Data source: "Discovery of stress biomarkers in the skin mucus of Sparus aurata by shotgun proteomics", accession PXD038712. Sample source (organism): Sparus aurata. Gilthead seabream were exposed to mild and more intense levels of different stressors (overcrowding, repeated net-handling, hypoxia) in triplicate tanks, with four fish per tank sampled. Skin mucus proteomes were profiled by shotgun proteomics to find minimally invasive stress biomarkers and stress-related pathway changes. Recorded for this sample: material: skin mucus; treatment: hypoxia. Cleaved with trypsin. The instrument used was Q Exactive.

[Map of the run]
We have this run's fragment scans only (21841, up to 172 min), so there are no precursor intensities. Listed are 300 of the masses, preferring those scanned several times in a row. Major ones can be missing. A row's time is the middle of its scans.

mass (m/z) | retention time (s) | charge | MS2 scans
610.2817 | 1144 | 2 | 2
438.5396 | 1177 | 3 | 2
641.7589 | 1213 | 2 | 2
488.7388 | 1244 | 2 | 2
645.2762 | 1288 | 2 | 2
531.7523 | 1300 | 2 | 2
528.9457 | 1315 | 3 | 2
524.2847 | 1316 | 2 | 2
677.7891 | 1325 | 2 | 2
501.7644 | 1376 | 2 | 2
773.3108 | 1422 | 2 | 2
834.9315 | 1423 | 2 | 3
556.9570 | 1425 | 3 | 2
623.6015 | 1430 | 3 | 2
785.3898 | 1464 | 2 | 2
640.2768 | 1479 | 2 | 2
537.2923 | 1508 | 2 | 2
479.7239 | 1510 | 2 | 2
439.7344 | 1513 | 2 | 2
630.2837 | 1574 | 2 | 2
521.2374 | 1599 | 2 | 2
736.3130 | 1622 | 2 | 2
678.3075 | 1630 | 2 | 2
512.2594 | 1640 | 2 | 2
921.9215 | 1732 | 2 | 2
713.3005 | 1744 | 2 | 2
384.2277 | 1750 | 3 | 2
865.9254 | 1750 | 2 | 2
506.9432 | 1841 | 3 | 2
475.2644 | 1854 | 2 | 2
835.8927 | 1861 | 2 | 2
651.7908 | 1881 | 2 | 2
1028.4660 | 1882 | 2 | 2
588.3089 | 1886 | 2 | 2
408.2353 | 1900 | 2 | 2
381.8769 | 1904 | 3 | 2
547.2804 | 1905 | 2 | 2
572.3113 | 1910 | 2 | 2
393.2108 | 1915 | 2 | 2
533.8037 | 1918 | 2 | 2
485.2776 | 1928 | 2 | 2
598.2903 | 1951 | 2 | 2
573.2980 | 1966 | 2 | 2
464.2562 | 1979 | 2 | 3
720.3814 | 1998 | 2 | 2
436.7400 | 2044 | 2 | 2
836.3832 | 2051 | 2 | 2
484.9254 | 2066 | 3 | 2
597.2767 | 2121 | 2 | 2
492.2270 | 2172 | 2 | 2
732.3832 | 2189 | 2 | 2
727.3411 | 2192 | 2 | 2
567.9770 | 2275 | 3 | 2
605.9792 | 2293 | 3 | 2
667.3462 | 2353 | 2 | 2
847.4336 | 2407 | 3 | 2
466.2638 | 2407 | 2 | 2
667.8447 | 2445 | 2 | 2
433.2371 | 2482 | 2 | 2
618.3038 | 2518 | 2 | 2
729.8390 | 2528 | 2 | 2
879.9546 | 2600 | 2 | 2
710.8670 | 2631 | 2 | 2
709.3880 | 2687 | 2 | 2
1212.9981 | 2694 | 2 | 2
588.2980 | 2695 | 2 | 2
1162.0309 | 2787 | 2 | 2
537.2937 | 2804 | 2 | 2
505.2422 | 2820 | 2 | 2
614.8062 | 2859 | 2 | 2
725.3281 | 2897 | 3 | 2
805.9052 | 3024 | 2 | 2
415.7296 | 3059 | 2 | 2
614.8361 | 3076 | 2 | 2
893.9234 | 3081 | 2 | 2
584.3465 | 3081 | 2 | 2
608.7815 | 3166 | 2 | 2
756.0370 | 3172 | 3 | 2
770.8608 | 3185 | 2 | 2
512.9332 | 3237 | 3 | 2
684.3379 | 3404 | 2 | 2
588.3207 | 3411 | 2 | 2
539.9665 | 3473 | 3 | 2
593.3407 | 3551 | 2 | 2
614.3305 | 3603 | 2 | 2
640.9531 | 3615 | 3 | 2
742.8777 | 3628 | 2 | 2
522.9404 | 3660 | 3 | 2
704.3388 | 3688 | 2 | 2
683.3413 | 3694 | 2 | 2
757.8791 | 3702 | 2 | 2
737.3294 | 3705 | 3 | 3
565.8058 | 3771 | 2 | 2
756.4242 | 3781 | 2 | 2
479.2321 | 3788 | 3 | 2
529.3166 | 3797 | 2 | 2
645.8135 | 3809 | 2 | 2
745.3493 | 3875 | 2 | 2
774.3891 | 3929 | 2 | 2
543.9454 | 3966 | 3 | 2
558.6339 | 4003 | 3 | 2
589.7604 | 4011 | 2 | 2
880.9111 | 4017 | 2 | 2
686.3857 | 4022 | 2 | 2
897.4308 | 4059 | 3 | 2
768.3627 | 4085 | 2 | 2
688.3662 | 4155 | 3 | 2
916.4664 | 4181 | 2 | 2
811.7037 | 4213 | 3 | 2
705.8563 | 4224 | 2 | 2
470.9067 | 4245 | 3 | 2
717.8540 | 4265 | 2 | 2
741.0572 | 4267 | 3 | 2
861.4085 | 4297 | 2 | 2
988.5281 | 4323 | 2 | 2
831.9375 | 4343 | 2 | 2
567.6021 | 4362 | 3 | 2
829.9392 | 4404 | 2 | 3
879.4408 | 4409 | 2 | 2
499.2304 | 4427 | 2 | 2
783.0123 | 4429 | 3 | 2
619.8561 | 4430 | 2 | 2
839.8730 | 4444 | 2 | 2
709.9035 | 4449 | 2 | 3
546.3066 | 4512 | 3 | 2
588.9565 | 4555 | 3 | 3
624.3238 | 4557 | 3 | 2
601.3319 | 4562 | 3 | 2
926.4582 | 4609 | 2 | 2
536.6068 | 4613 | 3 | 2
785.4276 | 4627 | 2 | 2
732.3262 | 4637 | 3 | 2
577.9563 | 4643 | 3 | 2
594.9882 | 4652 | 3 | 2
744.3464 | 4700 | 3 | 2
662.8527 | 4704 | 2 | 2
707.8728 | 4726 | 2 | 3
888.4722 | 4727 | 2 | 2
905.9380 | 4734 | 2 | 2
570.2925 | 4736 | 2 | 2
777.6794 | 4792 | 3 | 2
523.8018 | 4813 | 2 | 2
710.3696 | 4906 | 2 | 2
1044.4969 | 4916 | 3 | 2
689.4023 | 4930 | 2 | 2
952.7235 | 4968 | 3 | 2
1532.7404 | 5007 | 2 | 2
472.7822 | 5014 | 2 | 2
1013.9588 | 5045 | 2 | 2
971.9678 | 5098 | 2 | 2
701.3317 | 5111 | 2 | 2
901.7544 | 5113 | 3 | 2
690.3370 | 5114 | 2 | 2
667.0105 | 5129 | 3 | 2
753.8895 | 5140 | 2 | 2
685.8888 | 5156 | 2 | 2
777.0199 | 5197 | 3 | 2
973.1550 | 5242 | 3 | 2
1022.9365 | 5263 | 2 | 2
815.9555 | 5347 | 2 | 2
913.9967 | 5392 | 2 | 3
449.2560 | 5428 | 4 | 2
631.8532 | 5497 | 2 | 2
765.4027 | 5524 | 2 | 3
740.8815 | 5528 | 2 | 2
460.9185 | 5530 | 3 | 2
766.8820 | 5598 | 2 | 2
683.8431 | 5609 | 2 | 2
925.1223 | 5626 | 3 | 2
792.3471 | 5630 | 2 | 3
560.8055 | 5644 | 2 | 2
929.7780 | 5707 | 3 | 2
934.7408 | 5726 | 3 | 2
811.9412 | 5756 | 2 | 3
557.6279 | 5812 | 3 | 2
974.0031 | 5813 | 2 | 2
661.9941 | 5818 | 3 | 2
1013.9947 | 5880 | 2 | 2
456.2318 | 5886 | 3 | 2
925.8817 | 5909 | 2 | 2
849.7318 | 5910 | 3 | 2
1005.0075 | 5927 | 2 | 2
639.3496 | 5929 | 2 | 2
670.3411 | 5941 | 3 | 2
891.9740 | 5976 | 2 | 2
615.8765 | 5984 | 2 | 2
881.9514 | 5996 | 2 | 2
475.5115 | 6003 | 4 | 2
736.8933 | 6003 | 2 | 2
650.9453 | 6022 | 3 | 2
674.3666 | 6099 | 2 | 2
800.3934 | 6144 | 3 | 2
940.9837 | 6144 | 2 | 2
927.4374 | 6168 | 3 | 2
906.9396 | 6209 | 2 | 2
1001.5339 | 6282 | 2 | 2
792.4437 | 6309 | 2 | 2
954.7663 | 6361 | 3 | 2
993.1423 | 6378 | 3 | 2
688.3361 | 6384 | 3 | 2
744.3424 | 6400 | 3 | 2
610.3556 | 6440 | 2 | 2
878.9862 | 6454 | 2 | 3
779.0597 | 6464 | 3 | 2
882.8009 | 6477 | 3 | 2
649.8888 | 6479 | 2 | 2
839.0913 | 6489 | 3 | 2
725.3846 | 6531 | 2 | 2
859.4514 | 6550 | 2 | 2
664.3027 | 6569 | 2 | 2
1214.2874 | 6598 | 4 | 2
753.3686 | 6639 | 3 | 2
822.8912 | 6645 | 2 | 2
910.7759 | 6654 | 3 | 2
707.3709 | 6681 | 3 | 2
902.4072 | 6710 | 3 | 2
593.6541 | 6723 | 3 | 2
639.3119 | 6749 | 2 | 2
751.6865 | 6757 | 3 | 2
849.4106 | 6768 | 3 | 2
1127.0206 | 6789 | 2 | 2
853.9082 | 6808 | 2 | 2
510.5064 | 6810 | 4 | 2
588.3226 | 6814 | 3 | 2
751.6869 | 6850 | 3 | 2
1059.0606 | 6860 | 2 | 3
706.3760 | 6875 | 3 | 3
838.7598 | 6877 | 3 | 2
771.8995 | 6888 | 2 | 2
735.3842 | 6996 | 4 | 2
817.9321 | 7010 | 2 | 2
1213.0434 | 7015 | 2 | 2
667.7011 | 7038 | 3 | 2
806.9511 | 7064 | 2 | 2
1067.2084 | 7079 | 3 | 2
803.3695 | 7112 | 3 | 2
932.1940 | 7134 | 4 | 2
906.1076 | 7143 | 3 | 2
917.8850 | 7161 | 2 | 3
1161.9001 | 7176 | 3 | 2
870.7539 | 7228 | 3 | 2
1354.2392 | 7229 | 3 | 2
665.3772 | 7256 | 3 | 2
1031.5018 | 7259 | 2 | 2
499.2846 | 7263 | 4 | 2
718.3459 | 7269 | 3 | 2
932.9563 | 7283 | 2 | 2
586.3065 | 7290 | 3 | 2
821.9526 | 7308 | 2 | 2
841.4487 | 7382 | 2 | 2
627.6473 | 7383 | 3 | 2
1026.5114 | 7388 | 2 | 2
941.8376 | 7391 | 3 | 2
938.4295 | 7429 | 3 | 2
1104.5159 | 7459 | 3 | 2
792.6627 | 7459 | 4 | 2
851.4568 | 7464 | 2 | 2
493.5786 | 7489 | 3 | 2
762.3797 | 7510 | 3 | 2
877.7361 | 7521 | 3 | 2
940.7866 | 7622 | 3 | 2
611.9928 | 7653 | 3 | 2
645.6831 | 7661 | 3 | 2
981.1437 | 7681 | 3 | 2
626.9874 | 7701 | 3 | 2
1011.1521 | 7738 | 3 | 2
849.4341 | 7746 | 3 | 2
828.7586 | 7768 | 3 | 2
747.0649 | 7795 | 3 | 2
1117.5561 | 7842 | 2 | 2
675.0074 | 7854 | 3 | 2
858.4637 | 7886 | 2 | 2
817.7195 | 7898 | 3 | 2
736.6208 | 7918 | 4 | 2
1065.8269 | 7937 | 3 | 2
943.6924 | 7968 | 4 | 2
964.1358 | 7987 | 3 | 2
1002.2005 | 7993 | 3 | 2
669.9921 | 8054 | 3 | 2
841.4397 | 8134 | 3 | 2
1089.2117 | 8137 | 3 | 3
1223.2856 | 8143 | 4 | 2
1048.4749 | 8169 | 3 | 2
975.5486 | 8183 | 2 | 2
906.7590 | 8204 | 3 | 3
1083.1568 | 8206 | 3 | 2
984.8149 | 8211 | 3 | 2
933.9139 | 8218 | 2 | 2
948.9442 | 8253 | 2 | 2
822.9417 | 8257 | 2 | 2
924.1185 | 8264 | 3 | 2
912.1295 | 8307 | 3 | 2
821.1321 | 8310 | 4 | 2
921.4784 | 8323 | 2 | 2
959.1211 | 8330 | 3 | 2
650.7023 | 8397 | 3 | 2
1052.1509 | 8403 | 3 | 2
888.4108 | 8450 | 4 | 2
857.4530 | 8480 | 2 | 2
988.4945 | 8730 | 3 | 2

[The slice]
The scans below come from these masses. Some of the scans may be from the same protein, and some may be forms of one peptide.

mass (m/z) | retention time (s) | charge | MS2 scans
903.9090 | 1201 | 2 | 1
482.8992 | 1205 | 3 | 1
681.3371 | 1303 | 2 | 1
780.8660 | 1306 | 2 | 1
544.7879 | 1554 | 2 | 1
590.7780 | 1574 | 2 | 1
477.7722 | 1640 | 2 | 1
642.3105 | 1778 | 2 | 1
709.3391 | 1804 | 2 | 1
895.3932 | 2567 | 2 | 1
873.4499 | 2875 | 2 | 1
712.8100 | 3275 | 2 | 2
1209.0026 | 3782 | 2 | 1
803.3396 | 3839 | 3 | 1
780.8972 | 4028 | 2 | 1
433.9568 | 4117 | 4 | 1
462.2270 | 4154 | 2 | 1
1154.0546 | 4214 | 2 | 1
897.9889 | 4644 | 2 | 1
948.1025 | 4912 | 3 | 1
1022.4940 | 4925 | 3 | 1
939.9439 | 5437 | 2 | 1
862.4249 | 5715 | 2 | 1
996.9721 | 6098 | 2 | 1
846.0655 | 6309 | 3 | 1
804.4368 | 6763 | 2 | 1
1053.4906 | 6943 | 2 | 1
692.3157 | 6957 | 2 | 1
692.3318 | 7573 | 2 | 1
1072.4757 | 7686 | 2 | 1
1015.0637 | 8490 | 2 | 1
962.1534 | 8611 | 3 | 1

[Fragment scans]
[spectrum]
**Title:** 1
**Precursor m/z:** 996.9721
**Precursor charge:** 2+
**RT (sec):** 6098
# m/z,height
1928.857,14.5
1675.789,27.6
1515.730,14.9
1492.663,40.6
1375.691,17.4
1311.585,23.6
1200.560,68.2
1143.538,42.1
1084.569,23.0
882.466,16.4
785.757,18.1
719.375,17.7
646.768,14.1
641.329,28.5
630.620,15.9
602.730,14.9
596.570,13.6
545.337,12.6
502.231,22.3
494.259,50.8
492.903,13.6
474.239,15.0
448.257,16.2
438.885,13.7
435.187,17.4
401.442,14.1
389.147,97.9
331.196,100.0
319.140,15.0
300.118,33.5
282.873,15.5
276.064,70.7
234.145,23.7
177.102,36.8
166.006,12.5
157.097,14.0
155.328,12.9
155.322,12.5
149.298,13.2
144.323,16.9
Proposed sequence: GFNPSDYQTTQIFYPSK - secure, 99%
Interpreted peaks:
| m/z | ion |
|---|---|
| 234.145 | y2 |
| 331.196 | y3 |
| 494.259 | y4 |
| 641.329 | y5 |
| 882.466 | y7 |
| 1084.569 | y9 |
| 1375.691 | y11 |
| 319.140 | b3 |
| 177.102 | a2 |
| 300.118 | internal PSD |

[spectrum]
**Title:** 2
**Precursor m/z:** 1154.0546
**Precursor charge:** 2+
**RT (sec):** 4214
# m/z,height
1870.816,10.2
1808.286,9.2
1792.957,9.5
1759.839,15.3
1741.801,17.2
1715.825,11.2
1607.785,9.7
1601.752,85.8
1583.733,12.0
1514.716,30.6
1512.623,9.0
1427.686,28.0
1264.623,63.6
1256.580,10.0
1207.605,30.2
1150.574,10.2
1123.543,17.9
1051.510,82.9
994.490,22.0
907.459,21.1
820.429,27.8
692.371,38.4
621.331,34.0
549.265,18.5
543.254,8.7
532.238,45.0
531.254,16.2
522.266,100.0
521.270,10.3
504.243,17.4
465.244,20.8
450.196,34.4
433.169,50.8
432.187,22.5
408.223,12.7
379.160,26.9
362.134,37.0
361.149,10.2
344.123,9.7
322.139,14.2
Proposed sequence: QSYAVRSSYGGVGSSGAAVGGGGFK at M+1 - probable, 85%
Interpreted peaks:
| m/z | ion |
|---|---|
| 408.223 | y4 |
| 465.244 | y5 |
| 522.266 | y6 |
| 621.331 | y7 |
| 692.371 | y8 |
| 820.429 | y10 |
| 907.459 | y11 |
| 994.490 | y12 |
| 1051.510 | y13 |
| 1150.574 | y14 |
| 1207.605 | y15 |
| 1264.623 | y16 |
| 1427.686 | y17 |
| 1514.716 | y18 |
| 1601.752 | y19 |
| 379.160 | b3 |
| 450.196 | b4 |
| 549.265 | b5 |
| 1583.733 | y19-H2O |
| 361.149 | b3-H2O |
| 362.134 | b3-NH3 |
| 432.187 | b4-H2O |
| 433.169 | b4-NH3 |
| 531.254 | b5-H2O |
| 532.238 | b5-NH3 |
| 521.270 | a5 |
| 322.139 | internal SYA |

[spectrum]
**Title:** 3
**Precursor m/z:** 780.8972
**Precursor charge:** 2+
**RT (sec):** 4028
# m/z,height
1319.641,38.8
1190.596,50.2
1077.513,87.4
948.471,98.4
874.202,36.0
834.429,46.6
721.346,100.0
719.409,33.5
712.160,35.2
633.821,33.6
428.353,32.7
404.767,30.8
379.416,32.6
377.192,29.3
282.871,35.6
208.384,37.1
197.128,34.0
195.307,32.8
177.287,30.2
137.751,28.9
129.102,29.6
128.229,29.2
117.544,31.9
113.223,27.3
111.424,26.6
Proposed sequence: QLELENLSTQETR - secure, 99%
Interpreted peaks:
| m/z | ion |
|---|---|
| 721.346 | y6 |
| 834.429 | y7 |
| 948.471 | y8 |
| 1077.513 | y9 |
| 1190.596 | y10 |
| 1319.641 | y11 |

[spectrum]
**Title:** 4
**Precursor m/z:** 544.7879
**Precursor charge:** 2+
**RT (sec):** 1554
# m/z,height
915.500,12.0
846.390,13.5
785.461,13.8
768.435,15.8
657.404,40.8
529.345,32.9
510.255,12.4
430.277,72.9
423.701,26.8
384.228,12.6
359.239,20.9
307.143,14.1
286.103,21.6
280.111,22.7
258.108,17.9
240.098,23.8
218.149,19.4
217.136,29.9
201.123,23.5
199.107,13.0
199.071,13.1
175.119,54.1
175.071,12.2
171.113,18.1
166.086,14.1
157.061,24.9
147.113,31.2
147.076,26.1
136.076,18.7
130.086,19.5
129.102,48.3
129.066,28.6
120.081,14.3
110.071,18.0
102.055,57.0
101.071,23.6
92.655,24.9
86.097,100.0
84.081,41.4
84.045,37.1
Proposed sequence: SSEQQVAALR - secure, 99%
Interpreted peaks:
| m/z | ion |
|---|---|
| 175.119 | y1 |
| 359.239 | y3 |
| 430.277 | y4 |
| 529.345 | y5 |
| 657.404 | y6 |
| 785.461 | y7 |
| 175.071 | b2 |
| 768.435 | y7-NH3 |
| 157.061 | b2-H2O |
| 286.103 | b3-H2O |
| 147.076 | a2 |
| 171.113 | internal VA |
| 240.098 | internal EQ-H2O |
| 258.108 | internal EQ |
| 84.045 | immonium E-H2O |
| 86.097 | immonium L/I |
| 101.071 | immonium Q |
| 102.055 | immonium E |

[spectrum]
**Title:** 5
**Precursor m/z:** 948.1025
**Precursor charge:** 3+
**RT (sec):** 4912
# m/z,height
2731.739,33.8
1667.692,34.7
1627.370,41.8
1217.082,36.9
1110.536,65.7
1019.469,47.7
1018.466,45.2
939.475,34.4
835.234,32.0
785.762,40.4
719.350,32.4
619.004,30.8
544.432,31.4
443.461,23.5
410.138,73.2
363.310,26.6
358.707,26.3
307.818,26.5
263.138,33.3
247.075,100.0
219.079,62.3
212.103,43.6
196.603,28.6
Proposed sequence: DMYVNPNLQANLGQEHPSDSEGGELK - uncertain, 60%
Interpreted peaks:
| m/z | ion |
|---|---|
| 719.350 | y7 |
| 1018.466 | y10 |
| 1110.536 | y21++ |
| 1217.082 | y23++ |
| 247.075 | b2 |
| 410.138 | b3 |
| 219.079 | a2 |
| 212.103 | internal NP |
| 263.138 | internal YV |
| 1019.469 | y10 iso1 |

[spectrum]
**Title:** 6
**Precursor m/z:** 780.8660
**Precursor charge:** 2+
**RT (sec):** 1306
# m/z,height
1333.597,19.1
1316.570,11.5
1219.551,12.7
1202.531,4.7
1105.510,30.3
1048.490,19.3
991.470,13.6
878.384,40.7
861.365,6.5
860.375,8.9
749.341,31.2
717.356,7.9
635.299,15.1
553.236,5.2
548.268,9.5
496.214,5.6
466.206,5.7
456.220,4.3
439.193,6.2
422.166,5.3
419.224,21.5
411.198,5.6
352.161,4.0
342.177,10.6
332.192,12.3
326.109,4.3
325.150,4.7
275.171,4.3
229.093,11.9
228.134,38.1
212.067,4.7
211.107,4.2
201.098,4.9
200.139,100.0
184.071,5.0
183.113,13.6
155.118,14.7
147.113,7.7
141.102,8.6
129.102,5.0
Proposed sequence: NINNGGLENSESGGAK - secure, 99%
Interpreted peaks:
| m/z | ion |
|---|---|
| 147.113 | y1 |
| 275.171 | y3 |
| 332.192 | y4 |
| 419.224 | y5 |
| 548.268 | y6 |
| 635.299 | y7 |
| 749.341 | y8 |
| 878.384 | y9 |
| 991.470 | y10 |
| 1048.490 | y11 |
| 1105.510 | y12 |
| 1219.551 | y13 |
| 1333.597 | y14 |
| 228.134 | b2 |
| 342.177 | b3 |
| 456.220 | b4 |
| 129.102 | y1-H2O |
| 860.375 | y9-H2O |
| 861.365 | y9-NH3 |
| 1202.531 | y13-NH3 |
| 1316.570 | y14-NH3 |
| 211.107 | b2-NH3 |
| 325.150 | b3-NH3 |
| 439.193 | b4-NH3 |
| 496.214 | b5-NH3 |
| 553.236 | b6-NH3 |
| 200.139 | a2 |
| 201.098 | internal NN-CO |
| 229.093 | internal NN |

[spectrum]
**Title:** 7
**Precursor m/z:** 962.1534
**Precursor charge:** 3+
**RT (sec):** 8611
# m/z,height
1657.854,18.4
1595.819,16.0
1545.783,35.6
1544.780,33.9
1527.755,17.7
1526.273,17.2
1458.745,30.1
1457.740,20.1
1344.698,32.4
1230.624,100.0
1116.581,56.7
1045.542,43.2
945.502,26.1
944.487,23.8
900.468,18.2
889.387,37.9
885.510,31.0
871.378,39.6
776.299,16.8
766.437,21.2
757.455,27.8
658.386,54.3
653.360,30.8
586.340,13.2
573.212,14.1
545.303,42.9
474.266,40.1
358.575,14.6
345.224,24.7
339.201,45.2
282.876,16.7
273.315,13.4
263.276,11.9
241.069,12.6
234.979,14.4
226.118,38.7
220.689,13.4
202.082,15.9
Proposed sequence: EGTDTSQGIPQLISNINAC[Carbamidomethyl]QVIAEAVR - secure, 99%
Interpreted peaks:
| m/z | ion |
|---|---|
| 345.224 | y3 |
| 474.266 | y4 |
| 545.303 | y5 |
| 658.386 | y6 |
| 757.455 | y7 |
| 885.510 | y8 |
| 1045.542 | y9 |
| 1116.581 | y10 |
| 1230.624 | y11 |
| 1457.740 | y13 |
| 1544.780 | y14 |
| 1657.854 | y15 |
| 776.299 | b8 |
| 889.387 | b9 |
| 1527.755 | y14-NH3 |
| 573.212 | b6-H2O |
| 871.378 | b9-H2O |
| 202.082 | internal SN |
| 226.118 | internal PQ |
| 339.201 | internal IPQ |
| 653.360 | internal PQLISN |
| 1458.745 | y13 iso1 |
| 1545.783 | y14 iso1 |

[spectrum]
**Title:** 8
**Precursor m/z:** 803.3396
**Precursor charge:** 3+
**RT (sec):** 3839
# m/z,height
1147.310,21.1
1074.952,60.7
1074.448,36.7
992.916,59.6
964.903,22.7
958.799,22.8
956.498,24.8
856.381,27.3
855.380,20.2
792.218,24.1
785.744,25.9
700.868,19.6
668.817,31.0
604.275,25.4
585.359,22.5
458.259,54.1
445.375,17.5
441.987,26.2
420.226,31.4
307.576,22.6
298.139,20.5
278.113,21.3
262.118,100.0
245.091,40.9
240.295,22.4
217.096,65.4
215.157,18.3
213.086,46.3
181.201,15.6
Proposed sequence: FNYGGC[Carbamidomethyl]SGNDNRFDSPEAC[Carbamidomethyl]IK - uncertain, 60%
Interpreted peaks:
| m/z | ion |
|---|---|
| 420.226 | y3 |
| 668.817 | y11++ |
| 855.380 | y15++ |
| 262.118 | b2 |
| 245.091 | b2-NH3 |
| 278.113 | internal YGG |
| 298.139 | internal PEA |

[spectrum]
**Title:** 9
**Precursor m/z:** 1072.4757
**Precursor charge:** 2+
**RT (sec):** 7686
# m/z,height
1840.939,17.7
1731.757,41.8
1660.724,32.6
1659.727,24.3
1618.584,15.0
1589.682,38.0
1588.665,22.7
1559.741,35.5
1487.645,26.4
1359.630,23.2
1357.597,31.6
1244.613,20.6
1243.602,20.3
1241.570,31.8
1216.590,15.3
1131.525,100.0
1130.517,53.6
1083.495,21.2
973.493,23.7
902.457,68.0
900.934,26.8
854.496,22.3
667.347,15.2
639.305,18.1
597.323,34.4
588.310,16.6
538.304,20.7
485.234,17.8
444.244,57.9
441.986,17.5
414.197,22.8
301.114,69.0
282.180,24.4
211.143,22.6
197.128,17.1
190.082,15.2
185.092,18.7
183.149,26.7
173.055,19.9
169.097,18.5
Proposed sequence: N[Deamidated]GQLAATMDSAGETEEFIMK - probable, 95%
Interpreted peaks:
| m/z | ion |
|---|---|
| 538.304 | y4 |
| 667.347 | y5 |
| 1083.495 | y9 |
| 1241.570 | y11 |
| 1487.645 | y13 |
| 1659.727 | y15 |
| 173.055 | b2 |
| 301.114 | b3 |
| 414.197 | b4 |
| 485.234 | b5 |
| 639.305 | b7-H2O |
| 1660.724 | y15 iso1 |

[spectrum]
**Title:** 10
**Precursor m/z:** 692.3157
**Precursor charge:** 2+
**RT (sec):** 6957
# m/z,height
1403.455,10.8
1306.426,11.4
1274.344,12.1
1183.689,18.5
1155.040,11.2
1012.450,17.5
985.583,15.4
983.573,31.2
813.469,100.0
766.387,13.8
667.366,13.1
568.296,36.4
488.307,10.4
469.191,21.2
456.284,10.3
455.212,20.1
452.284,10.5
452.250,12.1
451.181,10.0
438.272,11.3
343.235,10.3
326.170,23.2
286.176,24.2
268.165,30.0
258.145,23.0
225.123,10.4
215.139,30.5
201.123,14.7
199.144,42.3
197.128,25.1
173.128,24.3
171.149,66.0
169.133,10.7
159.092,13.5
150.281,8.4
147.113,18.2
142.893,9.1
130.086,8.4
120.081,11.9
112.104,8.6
Proposed sequence: ELEDMWQSFAK - probable, 90%
Interpreted peaks:
| m/z | ion |
|---|---|
| 147.113 | y1 |
| 452.250 | y4 |
| 766.387 | y6 |
| 1012.450 | y8 |
| 130.086 | y1-NH3 |
| 201.123 | y2-NH3 |
| 225.123 | b2-H2O |
| 469.191 | b4-H2O |
| 215.139 | a2 |
| 120.081 | immonium F |
| 159.092 | immonium W |

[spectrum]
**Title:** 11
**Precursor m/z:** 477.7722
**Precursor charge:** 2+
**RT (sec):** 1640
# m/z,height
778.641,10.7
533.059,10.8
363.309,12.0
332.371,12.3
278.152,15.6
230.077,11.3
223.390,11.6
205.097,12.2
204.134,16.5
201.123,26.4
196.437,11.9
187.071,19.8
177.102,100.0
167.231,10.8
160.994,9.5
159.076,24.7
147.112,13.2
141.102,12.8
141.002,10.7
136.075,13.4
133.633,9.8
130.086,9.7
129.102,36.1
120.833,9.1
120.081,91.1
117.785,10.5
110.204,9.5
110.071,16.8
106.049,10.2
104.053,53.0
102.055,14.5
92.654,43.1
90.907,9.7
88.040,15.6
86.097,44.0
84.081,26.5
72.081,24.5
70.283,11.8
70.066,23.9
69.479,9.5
Proposed sequence: no reliable match

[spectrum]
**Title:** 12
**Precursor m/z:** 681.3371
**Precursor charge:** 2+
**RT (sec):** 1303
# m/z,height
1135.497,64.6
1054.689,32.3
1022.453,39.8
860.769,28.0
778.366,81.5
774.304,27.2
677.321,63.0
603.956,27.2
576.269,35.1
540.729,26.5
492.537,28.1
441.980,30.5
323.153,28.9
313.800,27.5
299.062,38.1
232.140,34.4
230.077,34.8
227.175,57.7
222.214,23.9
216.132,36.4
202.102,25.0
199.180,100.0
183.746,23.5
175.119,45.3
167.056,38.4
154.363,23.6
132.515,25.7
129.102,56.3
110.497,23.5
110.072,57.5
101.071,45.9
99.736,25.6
Proposed sequence: ILNDQTTTNEGR - secure, 99%
Interpreted peaks:
| m/z | ion |
|---|---|
| 175.119 | y1 |
| 232.140 | y2 |
| 576.269 | y5 |
| 677.321 | y6 |
| 778.366 | y7 |
| 1135.497 | y10 |
| 227.175 | b2 |
| 199.180 | a2 |
| 101.071 | immonium Q |

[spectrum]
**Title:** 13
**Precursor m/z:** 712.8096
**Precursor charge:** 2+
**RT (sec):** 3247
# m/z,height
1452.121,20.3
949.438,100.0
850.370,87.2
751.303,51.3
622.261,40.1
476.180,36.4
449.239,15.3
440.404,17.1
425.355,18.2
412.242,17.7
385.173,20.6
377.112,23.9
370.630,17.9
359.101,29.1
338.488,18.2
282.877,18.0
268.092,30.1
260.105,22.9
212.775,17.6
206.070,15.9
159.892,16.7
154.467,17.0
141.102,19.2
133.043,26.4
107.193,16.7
Proposed sequence: DTC[Carbamidomethyl]VVVEMDNSR - probable, 90%
Interpreted peaks:
| m/z | ion |
|---|---|
| 622.261 | y5 |
| 751.303 | y6 |
| 850.370 | y7 |
| 949.438 | y8 |
| 377.112 | b3 |
| 476.180 | b4 |
| 359.101 | b3-H2O |
| 260.105 | internal C[Carbamidomethyl]V |
| 133.043 | immonium C(cam) |

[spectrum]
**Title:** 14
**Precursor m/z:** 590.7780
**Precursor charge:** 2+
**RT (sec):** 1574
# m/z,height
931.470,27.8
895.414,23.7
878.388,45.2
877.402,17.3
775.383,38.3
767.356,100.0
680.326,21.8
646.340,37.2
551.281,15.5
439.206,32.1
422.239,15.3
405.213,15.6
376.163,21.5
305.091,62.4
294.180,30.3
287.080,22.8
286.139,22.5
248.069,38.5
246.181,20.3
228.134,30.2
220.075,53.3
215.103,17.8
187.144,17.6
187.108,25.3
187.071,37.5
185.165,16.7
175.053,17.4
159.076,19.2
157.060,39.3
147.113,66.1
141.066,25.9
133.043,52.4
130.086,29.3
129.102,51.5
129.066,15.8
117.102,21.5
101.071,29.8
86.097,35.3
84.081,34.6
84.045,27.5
Proposed sequence: ADVQSEEQFK - secure, 99%
Interpreted peaks:
| m/z | ion |
|---|---|
| 147.113 | y1 |
| 294.180 | y2 |
| 422.239 | y3 |
| 551.281 | y4 |
| 680.326 | y5 |
| 767.356 | y6 |
| 895.414 | y7 |
| 187.071 | b2 |
| 286.139 | b3 |
| 129.102 | y1-H2O |
| 130.086 | y1-NH3 |
| 405.213 | y3-NH3 |
| 877.402 | y7-H2O |
| 878.388 | y7-NH3 |
| 439.206 | y7-H2O++ |
| 159.076 | a2 |
| 84.045 | immonium E-H2O |
| 84.081 | immonium K-NH3 |
| 101.071 | immonium Q |

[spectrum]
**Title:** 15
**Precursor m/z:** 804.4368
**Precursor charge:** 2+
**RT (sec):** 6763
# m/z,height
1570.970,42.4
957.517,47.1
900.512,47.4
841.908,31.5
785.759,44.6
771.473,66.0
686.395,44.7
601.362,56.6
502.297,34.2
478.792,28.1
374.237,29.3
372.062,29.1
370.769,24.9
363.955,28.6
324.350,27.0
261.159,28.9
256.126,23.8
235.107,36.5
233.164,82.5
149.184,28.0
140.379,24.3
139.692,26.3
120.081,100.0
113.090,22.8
Proposed sequence: LFSSSSVEGIVQNLK - probable, 90%
Interpreted peaks:
| m/z | ion |
|---|---|
| 374.237 | y3 |
| 502.297 | y4 |
| 601.362 | y5 |
| 771.473 | y7 |
| 900.512 | y8 |
| 261.159 | b2 |
| 233.164 | a2 |
| 235.107 | internal FS |
| 120.081 | immonium F |

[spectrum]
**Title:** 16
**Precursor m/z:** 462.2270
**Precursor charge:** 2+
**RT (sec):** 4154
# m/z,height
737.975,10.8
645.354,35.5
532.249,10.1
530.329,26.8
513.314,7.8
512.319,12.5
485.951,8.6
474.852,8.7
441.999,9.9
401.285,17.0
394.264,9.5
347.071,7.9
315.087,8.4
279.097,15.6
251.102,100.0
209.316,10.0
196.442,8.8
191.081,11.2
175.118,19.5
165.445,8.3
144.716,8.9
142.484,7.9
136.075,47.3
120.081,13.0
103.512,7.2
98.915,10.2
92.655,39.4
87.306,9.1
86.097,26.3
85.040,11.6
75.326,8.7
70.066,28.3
Proposed sequence: DYDELLR - secure, 98%
Interpreted peaks:
| m/z | ion |
|---|---|
| 175.118 | y1 |
| 401.285 | y3 |
| 530.329 | y4 |
| 645.354 | y5 |
| 279.097 | b2 |
| 512.319 | y4-H2O |
| 251.102 | a2 |
| 86.097 | immonium L/I |
| 136.075 | immonium Y |

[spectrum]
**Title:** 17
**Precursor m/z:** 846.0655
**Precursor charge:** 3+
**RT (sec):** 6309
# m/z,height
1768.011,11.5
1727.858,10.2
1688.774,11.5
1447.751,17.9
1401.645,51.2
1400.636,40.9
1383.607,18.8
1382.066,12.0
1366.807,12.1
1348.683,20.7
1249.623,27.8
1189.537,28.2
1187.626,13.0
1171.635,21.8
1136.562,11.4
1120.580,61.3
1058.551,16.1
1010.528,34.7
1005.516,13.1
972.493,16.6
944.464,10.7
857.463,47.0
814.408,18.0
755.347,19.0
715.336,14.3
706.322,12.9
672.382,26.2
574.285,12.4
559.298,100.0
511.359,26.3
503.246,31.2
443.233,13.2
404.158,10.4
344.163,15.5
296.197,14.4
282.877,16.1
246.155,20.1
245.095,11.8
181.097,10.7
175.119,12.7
Proposed sequence: KIVGIGYNC[Carbamidomethyl]MPNGC[Carbamidomethyl]DGQLPWTR - probable, 90%
Interpreted peaks:
| m/z | ion |
|---|---|
| 175.119 | y1 |
| 559.298 | y4 |
| 672.382 | y5 |
| 857.463 | y7 |
| 972.493 | y8 |
| 1189.537 | y10 |
| 1400.636 | y12 |
| 511.359 | b5 |
| 1005.516 | b9 |
| 1136.562 | b10 |
| 1383.607 | y12-NH3 |
| 1401.645 | y12 iso1 |

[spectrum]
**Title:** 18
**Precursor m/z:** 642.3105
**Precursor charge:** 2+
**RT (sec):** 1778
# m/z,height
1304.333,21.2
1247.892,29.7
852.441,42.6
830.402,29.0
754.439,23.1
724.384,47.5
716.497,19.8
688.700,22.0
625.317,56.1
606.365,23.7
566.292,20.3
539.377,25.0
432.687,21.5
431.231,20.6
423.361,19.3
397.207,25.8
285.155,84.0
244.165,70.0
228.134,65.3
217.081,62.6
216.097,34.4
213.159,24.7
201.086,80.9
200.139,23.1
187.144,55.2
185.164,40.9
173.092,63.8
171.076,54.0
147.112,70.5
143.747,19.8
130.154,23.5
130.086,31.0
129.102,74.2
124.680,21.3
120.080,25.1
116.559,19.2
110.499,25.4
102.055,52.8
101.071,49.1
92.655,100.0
Proposed sequence: TDSQQVVESYK - secure, 99%
Interpreted peaks:
| m/z | ion |
|---|---|
| 147.112 | y1 |
| 397.207 | y3 |
| 625.317 | y5 |
| 724.384 | y6 |
| 852.441 | y7 |
| 217.081 | b2 |
| 129.102 | y1-H2O |
| 130.086 | y1-NH3 |
| 101.071 | immonium Q |
| 102.055 | immonium E |

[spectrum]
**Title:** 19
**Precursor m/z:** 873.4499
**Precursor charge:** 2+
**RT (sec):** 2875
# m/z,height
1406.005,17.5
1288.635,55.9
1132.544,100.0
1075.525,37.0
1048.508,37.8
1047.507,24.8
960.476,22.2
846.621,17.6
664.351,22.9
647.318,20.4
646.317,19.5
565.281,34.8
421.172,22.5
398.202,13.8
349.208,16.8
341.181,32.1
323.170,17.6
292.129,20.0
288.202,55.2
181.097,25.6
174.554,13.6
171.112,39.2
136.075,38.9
Proposed sequence: AVTSVGVGPANEVSGSITT - probable, 90%
Interpreted peaks:
| m/z | ion |
|---|---|
| 565.281 | y6 |
| 664.351 | y7 |
| 1075.525 | y11 |
| 1132.544 | y12 |
| 1288.635 | y14 |
| 171.112 | b2 |
| 341.181 | b4-H2O |

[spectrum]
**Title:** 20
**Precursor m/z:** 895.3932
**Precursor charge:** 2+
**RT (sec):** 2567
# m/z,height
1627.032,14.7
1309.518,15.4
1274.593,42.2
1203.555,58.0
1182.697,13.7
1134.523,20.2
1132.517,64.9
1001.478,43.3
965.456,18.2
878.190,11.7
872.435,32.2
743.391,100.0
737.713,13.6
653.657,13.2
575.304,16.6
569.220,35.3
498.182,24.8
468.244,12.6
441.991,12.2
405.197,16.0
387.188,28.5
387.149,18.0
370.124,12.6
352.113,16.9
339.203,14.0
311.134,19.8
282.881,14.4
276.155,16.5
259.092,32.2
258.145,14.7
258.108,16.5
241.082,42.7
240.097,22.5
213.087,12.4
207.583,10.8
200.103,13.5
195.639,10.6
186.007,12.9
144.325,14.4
Proposed sequence: EEEQAAMEEPAAVEEK - secure, 99%
Interpreted peaks:
| m/z | ion |
|---|---|
| 276.155 | y2 |
| 405.197 | y3 |
| 575.304 | y5 |
| 743.391 | y7 |
| 872.435 | y8 |
| 1001.478 | y9 |
| 1132.517 | y10 |
| 1203.555 | y11 |
| 1274.593 | y12 |
| 259.092 | b2 |
| 258.145 | y2-H2O |
| 387.188 | y3-H2O |
| 241.082 | b2-H2O |
| 370.124 | b3-H2O |
| 498.182 | b4-H2O |
| 569.220 | b5-H2O |
| 200.103 | internal QA |
| 240.097 | internal EQ-H2O |
| 258.108 | internal EQ |
| 339.203 | internal PAAV |
| 387.149 | internal EEQ |
| 468.244 | internal PAAVE |

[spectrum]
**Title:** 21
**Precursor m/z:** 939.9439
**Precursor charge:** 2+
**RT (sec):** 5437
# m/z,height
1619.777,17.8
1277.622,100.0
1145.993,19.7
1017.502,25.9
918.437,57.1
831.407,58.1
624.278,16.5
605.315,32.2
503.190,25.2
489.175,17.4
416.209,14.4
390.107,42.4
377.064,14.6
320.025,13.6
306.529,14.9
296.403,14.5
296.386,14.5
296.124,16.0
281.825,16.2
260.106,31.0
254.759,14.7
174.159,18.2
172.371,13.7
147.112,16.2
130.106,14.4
Proposed sequence: VC[Carbamidomethyl]GGDLPYVSPESLEEK - secure, 99%
Interpreted peaks:
| m/z | ion |
|---|---|
| 147.112 | y1 |
| 605.315 | y5 |
| 831.407 | y7 |
| 918.437 | y8 |
| 1017.502 | y9 |
| 1277.622 | y11 |
| 1619.777 | y15 |
| 260.106 | b2 |
| 489.175 | b5 |
| 390.107 | internal C[Carbamidomethyl]GGD |

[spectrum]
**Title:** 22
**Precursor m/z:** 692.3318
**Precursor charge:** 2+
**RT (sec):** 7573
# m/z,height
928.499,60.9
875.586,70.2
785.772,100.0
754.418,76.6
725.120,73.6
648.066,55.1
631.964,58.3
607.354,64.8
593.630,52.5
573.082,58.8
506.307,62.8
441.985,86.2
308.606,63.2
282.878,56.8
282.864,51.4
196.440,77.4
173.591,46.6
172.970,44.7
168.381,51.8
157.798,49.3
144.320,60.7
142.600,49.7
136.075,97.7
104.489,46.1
Proposed sequence: STYDYFTLAFR - probable, 90%
Interpreted peaks:
| m/z | ion |
|---|---|
| 506.307 | y4 |
| 607.354 | y5 |
| 754.418 | y6 |
| 136.075 | immonium Y |

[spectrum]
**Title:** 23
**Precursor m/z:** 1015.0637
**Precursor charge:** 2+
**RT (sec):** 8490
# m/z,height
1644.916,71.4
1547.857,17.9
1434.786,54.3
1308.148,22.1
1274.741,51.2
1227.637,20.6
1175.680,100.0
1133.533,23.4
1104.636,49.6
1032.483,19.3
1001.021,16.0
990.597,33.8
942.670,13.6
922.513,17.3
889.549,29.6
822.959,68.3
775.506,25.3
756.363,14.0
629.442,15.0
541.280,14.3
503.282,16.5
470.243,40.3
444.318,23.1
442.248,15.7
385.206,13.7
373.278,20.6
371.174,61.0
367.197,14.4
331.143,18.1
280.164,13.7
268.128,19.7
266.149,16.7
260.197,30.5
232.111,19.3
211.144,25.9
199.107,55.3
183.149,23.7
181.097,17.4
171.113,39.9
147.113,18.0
Proposed sequence: VSPTPLC[Carbamidomethyl]VANTNFALALLK - secure, 99%
Interpreted peaks:
| m/z | ion |
|---|---|
| 147.113 | y1 |
| 260.197 | y2 |
| 373.278 | y3 |
| 444.318 | y4 |
| 775.506 | y7 |
| 889.549 | y8 |
| 990.597 | y9 |
| 1104.636 | y10 |
| 1175.680 | y11 |
| 1274.741 | y12 |
| 1434.786 | y13 |
| 1547.857 | y14 |
| 1644.916 | y15 |
| 822.959 | y15++ |
| 385.206 | b4 |
| 266.149 | b3-H2O |
| 367.197 | b4-H2O |
| 171.113 | internal VA |
| 181.097 | internal PT-H2O |
| 183.149 | internal PL-CO |
| 199.107 | internal PT |
| 211.144 | internal PL |
| 331.143 | internal C[Carbamidomethyl]VA |
| 371.174 | internal PLC[Carbamidomethyl] |
| 470.243 | internal PLC[Carbamidomethyl]V |
| 541.280 | internal PLC[Carbamidomethyl]VA |

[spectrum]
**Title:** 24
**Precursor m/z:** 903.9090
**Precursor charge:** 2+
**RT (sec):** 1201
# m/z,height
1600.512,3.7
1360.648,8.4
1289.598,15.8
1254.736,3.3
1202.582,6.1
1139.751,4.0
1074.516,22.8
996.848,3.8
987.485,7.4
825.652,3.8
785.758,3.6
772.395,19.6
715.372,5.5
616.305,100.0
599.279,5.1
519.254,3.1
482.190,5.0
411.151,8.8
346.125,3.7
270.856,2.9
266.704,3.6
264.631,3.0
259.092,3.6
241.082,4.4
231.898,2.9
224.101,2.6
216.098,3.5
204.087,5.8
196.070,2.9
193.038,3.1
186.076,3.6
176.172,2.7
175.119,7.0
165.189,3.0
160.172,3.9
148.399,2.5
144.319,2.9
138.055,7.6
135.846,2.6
Proposed sequence: EESTASQSSQGVPTNER - secure, 99%
Interpreted peaks:
| m/z | ion |
|---|---|
| 175.119 | y1 |
| 519.254 | y4 |
| 616.305 | y5 |
| 715.372 | y6 |
| 772.395 | y7 |
| 987.485 | y9 |
| 1074.516 | y10 |
| 1202.582 | y11 |
| 1289.598 | y12 |
| 1360.648 | y13 |
| 259.092 | b2 |
| 346.125 | b3 |
| 599.279 | y5-NH3 |
| 241.082 | b2-H2O |
| 216.098 | internal SQ |

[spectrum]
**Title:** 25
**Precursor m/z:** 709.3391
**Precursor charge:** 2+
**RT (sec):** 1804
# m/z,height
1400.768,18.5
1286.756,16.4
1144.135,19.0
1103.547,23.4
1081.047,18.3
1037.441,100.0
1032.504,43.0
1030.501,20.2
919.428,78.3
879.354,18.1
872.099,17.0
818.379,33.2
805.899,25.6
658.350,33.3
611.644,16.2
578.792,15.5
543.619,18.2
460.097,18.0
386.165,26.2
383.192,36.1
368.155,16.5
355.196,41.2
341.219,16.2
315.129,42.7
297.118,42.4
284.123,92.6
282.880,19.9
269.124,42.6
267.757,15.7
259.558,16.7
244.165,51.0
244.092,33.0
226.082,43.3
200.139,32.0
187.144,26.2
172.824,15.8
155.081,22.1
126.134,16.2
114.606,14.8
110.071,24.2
Proposed sequence: ENAALTC[Carbamidomethyl]VSGGNPK - secure, 99%
Interpreted peaks:
| m/z | ion |
|---|---|
| 244.165 | y2 |
| 658.350 | y7 |
| 818.379 | y8 |
| 919.428 | y9 |
| 1032.504 | y10 |
| 1103.547 | y11 |
| 244.092 | b2 |
| 315.129 | b3 |
| 386.165 | b4 |
| 578.792 | y12-H2O++ |
| 226.082 | b2-H2O |
| 297.118 | b3-H2O |
| 368.155 | b4-H2O |
| 269.124 | internal GNP |

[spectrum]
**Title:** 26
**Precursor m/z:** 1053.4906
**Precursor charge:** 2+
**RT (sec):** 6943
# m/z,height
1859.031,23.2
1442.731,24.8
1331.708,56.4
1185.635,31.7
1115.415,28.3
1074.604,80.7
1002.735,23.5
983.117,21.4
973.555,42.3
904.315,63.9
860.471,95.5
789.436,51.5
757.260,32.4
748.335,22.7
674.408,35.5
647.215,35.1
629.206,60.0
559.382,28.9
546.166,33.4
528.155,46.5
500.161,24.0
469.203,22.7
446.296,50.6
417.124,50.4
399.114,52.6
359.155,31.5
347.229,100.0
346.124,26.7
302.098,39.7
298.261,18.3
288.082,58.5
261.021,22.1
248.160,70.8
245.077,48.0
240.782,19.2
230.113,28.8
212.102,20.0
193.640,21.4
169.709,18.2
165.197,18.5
Proposed sequence: [Acetyl]-SGDDETQEQTIADDLVVTK - secure, 99%
Interpreted peaks:
| m/z | ion |
|---|---|
| 248.160 | y2 |
| 347.229 | y3 |
| 446.296 | y4 |
| 559.382 | y5 |
| 674.408 | y6 |
| 789.436 | y7 |
| 860.471 | y8 |
| 973.555 | y9 |
| 1074.604 | y10 |
| 1331.708 | y12 |
| 302.098 | b3 |
| 417.124 | b4 |
| 546.166 | b5 |
| 647.215 | b6 |
| 904.315 | b8 |
| 1185.635 | y11-NH3 |
| 1442.731 | y13-NH3 |
| 399.114 | b4-H2O |
| 528.155 | b5-H2O |
| 629.206 | b6-H2O |
| 757.260 | b7-H2O |
| 1115.415 | b10-H2O |
| 212.102 | internal TQ-H2O |
| 230.113 | internal TQ |
| 245.077 | internal DE |
| 288.082 | internal GDD |
| 346.124 | internal DET |
| 359.155 | internal ETQ |

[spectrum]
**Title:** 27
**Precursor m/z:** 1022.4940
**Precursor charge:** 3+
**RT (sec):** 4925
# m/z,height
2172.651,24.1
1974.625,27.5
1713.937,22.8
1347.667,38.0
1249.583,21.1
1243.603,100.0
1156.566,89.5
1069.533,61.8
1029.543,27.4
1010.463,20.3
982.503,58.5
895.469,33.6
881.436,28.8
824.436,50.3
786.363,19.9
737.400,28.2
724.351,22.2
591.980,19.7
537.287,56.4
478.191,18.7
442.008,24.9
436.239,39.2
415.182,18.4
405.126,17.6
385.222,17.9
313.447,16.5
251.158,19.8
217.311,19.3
Proposed sequence: unassigned

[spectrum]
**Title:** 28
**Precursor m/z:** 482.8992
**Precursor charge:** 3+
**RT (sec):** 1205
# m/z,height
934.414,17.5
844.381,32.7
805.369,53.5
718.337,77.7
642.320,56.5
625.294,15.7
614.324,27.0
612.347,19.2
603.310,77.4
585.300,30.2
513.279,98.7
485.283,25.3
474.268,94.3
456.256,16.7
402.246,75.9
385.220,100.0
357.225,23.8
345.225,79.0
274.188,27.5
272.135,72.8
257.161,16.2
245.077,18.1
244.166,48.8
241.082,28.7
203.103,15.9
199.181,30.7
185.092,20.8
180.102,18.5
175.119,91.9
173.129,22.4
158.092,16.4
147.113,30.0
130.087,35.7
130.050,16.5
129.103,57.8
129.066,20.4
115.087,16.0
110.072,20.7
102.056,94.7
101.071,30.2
Proposed sequence: RDIQESDEEAVR - secure, 99%
Interpreted peaks:
| m/z | ion |
|---|---|
| 175.119 | y1 |
| 274.188 | y2 |
| 345.225 | y3 |
| 474.268 | y4 |
| 603.310 | y5 |
| 718.337 | y6 |
| 805.369 | y7 |
| 934.414 | y8 |
| 272.135 | b2 |
| 385.220 | b3 |
| 513.279 | b4 |
| 642.320 | b5 |
| 844.381 | b7 |
| 158.092 | y1-NH3 |
| 257.161 | y2-NH3 |
| 456.256 | y4-H2O |
| 585.300 | y5-H2O |
| 625.294 | b5-NH3 |
| 357.225 | a3 |
| 485.283 | a4 |
| 614.324 | a5 |
| 245.077 | internal DE |
| 101.071 | immonium Q |
| 102.056 | immonium E |

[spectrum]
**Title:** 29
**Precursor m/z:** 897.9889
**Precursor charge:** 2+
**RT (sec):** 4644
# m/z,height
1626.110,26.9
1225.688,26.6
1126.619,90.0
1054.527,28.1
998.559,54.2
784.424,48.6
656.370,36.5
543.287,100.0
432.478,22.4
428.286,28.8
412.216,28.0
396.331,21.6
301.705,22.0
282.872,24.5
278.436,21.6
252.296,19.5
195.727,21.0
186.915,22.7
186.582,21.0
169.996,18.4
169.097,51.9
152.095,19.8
Proposed sequence: APISNSVQTIQLPSSPR - probable, 90%
Interpreted peaks:
| m/z | ion |
|---|---|
| 543.287 | y5 |
| 656.370 | y6 |
| 784.424 | y7 |
| 998.559 | y9 |
| 1126.619 | y10 |
| 1225.688 | y11 |
| 169.097 | b2 |
| 412.216 | internal PISN |

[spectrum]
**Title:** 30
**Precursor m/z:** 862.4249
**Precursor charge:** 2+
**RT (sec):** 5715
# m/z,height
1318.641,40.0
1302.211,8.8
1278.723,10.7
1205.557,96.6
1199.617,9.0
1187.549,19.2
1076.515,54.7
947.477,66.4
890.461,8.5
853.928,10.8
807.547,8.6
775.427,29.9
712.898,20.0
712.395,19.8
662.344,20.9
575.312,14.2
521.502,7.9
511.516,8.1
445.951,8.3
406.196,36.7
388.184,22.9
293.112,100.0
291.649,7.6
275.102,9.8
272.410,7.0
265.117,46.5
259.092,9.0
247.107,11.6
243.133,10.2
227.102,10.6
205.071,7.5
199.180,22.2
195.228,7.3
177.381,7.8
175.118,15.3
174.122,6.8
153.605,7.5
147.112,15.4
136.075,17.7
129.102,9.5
Proposed sequence: EYLIEEGDLSSEAIR - secure, 99%
Interpreted peaks:
| m/z | ion |
|---|---|
| 175.118 | y1 |
| 575.312 | y5 |
| 662.344 | y6 |
| 775.427 | y7 |
| 890.461 | y8 |
| 947.477 | y9 |
| 1076.515 | y10 |
| 1205.557 | y11 |
| 1318.641 | y12 |
| 293.112 | b2 |
| 406.196 | b3 |
| 1187.549 | y11-H2O |
| 275.102 | b2-H2O |
| 388.184 | b3-H2O |
| 265.117 | a2 |
| 243.133 | internal IE |
| 259.092 | internal EE |
| 136.075 | immonium Y |

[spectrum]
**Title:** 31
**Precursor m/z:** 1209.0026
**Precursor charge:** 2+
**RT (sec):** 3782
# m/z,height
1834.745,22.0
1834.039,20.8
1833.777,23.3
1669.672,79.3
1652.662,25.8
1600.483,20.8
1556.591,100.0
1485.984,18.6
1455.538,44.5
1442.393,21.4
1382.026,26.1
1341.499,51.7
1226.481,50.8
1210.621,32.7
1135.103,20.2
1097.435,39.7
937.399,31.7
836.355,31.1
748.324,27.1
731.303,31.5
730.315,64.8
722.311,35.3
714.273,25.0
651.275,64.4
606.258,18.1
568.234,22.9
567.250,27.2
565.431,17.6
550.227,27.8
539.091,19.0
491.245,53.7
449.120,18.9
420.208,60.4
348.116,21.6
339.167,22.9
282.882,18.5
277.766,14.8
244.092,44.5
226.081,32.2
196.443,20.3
Proposed sequence: ENLNNYLTNDEC[Carbamidomethyl]TNAC[Carbamidomethyl]AGSEK - secure, 99%
Interpreted peaks:
| m/z | ion |
|---|---|
| 420.208 | y4 |
| 491.245 | y5 |
| 651.275 | y6 |
| 722.311 | y7 |
| 836.355 | y8 |
| 937.399 | y9 |
| 1097.435 | y10 |
| 1226.481 | y11 |
| 1341.499 | y12 |
| 1455.538 | y13 |
| 1556.591 | y14 |
| 1669.672 | y15 |
| 244.092 | b2 |
| 748.324 | b6 |
| 1652.662 | y15-NH3 |
| 226.081 | b2-H2O |
| 339.167 | b3-H2O |
| 567.250 | b5-H2O |
| 568.234 | b5-NH3 |
| 730.315 | b6-H2O |
| 731.303 | b6-NH3 |

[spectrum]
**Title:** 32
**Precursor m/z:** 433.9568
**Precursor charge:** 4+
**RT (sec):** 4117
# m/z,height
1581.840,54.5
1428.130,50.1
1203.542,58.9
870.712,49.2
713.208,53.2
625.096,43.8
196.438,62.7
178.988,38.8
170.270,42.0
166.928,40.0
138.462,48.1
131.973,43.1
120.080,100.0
Proposed sequence: no peptide assigned

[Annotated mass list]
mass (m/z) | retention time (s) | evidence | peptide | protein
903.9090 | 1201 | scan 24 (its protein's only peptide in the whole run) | EESTASQSSQGVPTNER | CTDP1 (rests on one peptide)
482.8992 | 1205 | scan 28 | RDIQESDEEAVR | a variant or close relative of PSMD11
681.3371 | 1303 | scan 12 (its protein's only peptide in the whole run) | ILNDQTTTNEGR | Zgc:136439 (A0A671V241) (rests on one peptide)
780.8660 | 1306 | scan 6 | NINNGGLENSESGGAK | Amine oxidase (A0A671U7Z9)
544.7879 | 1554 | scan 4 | SSEQQVAALR | TPR
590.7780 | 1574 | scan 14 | ADVQSEEQFK | 15-hydroxyprostaglandin dehydrogenase [NAD(+)] (A0A671YDM0)
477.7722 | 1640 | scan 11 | unknown | -
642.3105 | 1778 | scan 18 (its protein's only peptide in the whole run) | TDSQQVVESYK | FNBP1 (rests on one peptide)
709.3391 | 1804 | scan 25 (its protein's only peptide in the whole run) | ENAALTC[Carbamidomethyl]VSGGNPK | nectin4a (rests on one peptide)
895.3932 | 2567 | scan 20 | EEEQAAMEEPAAVEEK | Keratin, type II cytoskeletal 8-like (A0A671XHD7) (or a close relative)
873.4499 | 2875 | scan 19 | AVTSVGVGPANEVSGSITT | Uncharacterized LOC115571917 (A0A671UNH8)
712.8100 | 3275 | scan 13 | DTC[Carbamidomethyl]VVVEMDNSR | Keratin, type II cytoskeletal 8-like (A0A671XHD7) (or a close relative)
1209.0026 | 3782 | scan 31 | ENLNNYLTNDEC[Carbamidomethyl]TNAC[Carbamidomethyl]AGSEK | spint1a
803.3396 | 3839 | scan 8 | FNYGGC[Carbamidomethyl]SGNDNRFDSPEAC[Carbamidomethyl]IK (uncertain) | spint1a, if the peptide is right
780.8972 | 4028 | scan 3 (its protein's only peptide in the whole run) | QLELENLSTQETR | PTPN1 (rests on one peptide)
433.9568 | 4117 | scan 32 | unknown | -
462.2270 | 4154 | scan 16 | DYDELLR | Amine oxidase (A0A671U7Z9)
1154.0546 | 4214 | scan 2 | QSYAVRSSYGGVGSSGAAVGGGGFK at M+1 | Keratin, type II cytoskeletal 8-like (A0A671XHD7) (or a close relative)
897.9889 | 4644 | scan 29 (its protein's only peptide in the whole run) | APISNSVQTIQLPSSPR | Mast cell protease 2-like (A0A671VTF9) (rests on one peptide)
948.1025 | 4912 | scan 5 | DMYVNPNLQANLGQEHPSDSEGGELK (uncertain) | ARFGEF2, if the peptide is right
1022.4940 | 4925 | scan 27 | unknown | -
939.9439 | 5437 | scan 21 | VC[Carbamidomethyl]GGDLPYVSPESLEEK | ATL3
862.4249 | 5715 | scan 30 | EYLIEEGDLSSEAIR | Amine oxidase (A0A671U7Z9)
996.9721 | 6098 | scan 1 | GFNPSDYQTTQIFYPSK | PREP
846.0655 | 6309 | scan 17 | KIVGIGYNC[Carbamidomethyl]MPNGC[Carbamidomethyl]DGQLPWTR | Deoxycytidylate deaminase (A0A671W2G8)
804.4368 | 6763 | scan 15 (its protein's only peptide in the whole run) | LFSSSSVEGIVQNLK | HIBCH (rests on one peptide)
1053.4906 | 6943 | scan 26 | [Acetyl]-SGDDETQEQTIADDLVVTK | pa2g4b
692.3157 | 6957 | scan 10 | ELEDMWQSFAK | ATL3
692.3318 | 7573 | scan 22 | STYDYFTLAFR | FSCN1
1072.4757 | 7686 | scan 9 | N[Deamidated]GQLAATMDSAGETEEFIMK | FSCN1
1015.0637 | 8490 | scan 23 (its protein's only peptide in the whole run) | VSPTPLC[Carbamidomethyl]VANTNFALALLK | Leukocyte elastase inhibitor (A0A671Z2S9) (rests on one peptide)
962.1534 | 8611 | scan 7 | EGTDTSQGIPQLISNINAC[Carbamidomethyl]QVIAEAVR | CCT7

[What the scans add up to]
- Scans 2, 13 and 20: 3 peptides of Keratin, type II cytoskeletal 8-like (LOC115583920, A0A671XHD7). These scans cover residues 68-92, 310-321 and 583-598 of its 613 residues.
- Scans 6, 16 and 30: 3 peptides of Amine oxidase (LOC115589981, A0A671U7Z9). These scans cover residues 56-62, 228-242 and 522-537 of its 542 residues.
- Scans 9 and 22: 2 peptides of Fascin (FSCN1, A0A671WDE7). These scans cover residues 362-381 and 411-421 of its 497 residues.
- Scans 10 and 21: 2 peptides of Atlastin 3 (ATL3, A0A671UMT4). These scans cover residues 356-372 and 406-416 of its 535 residues.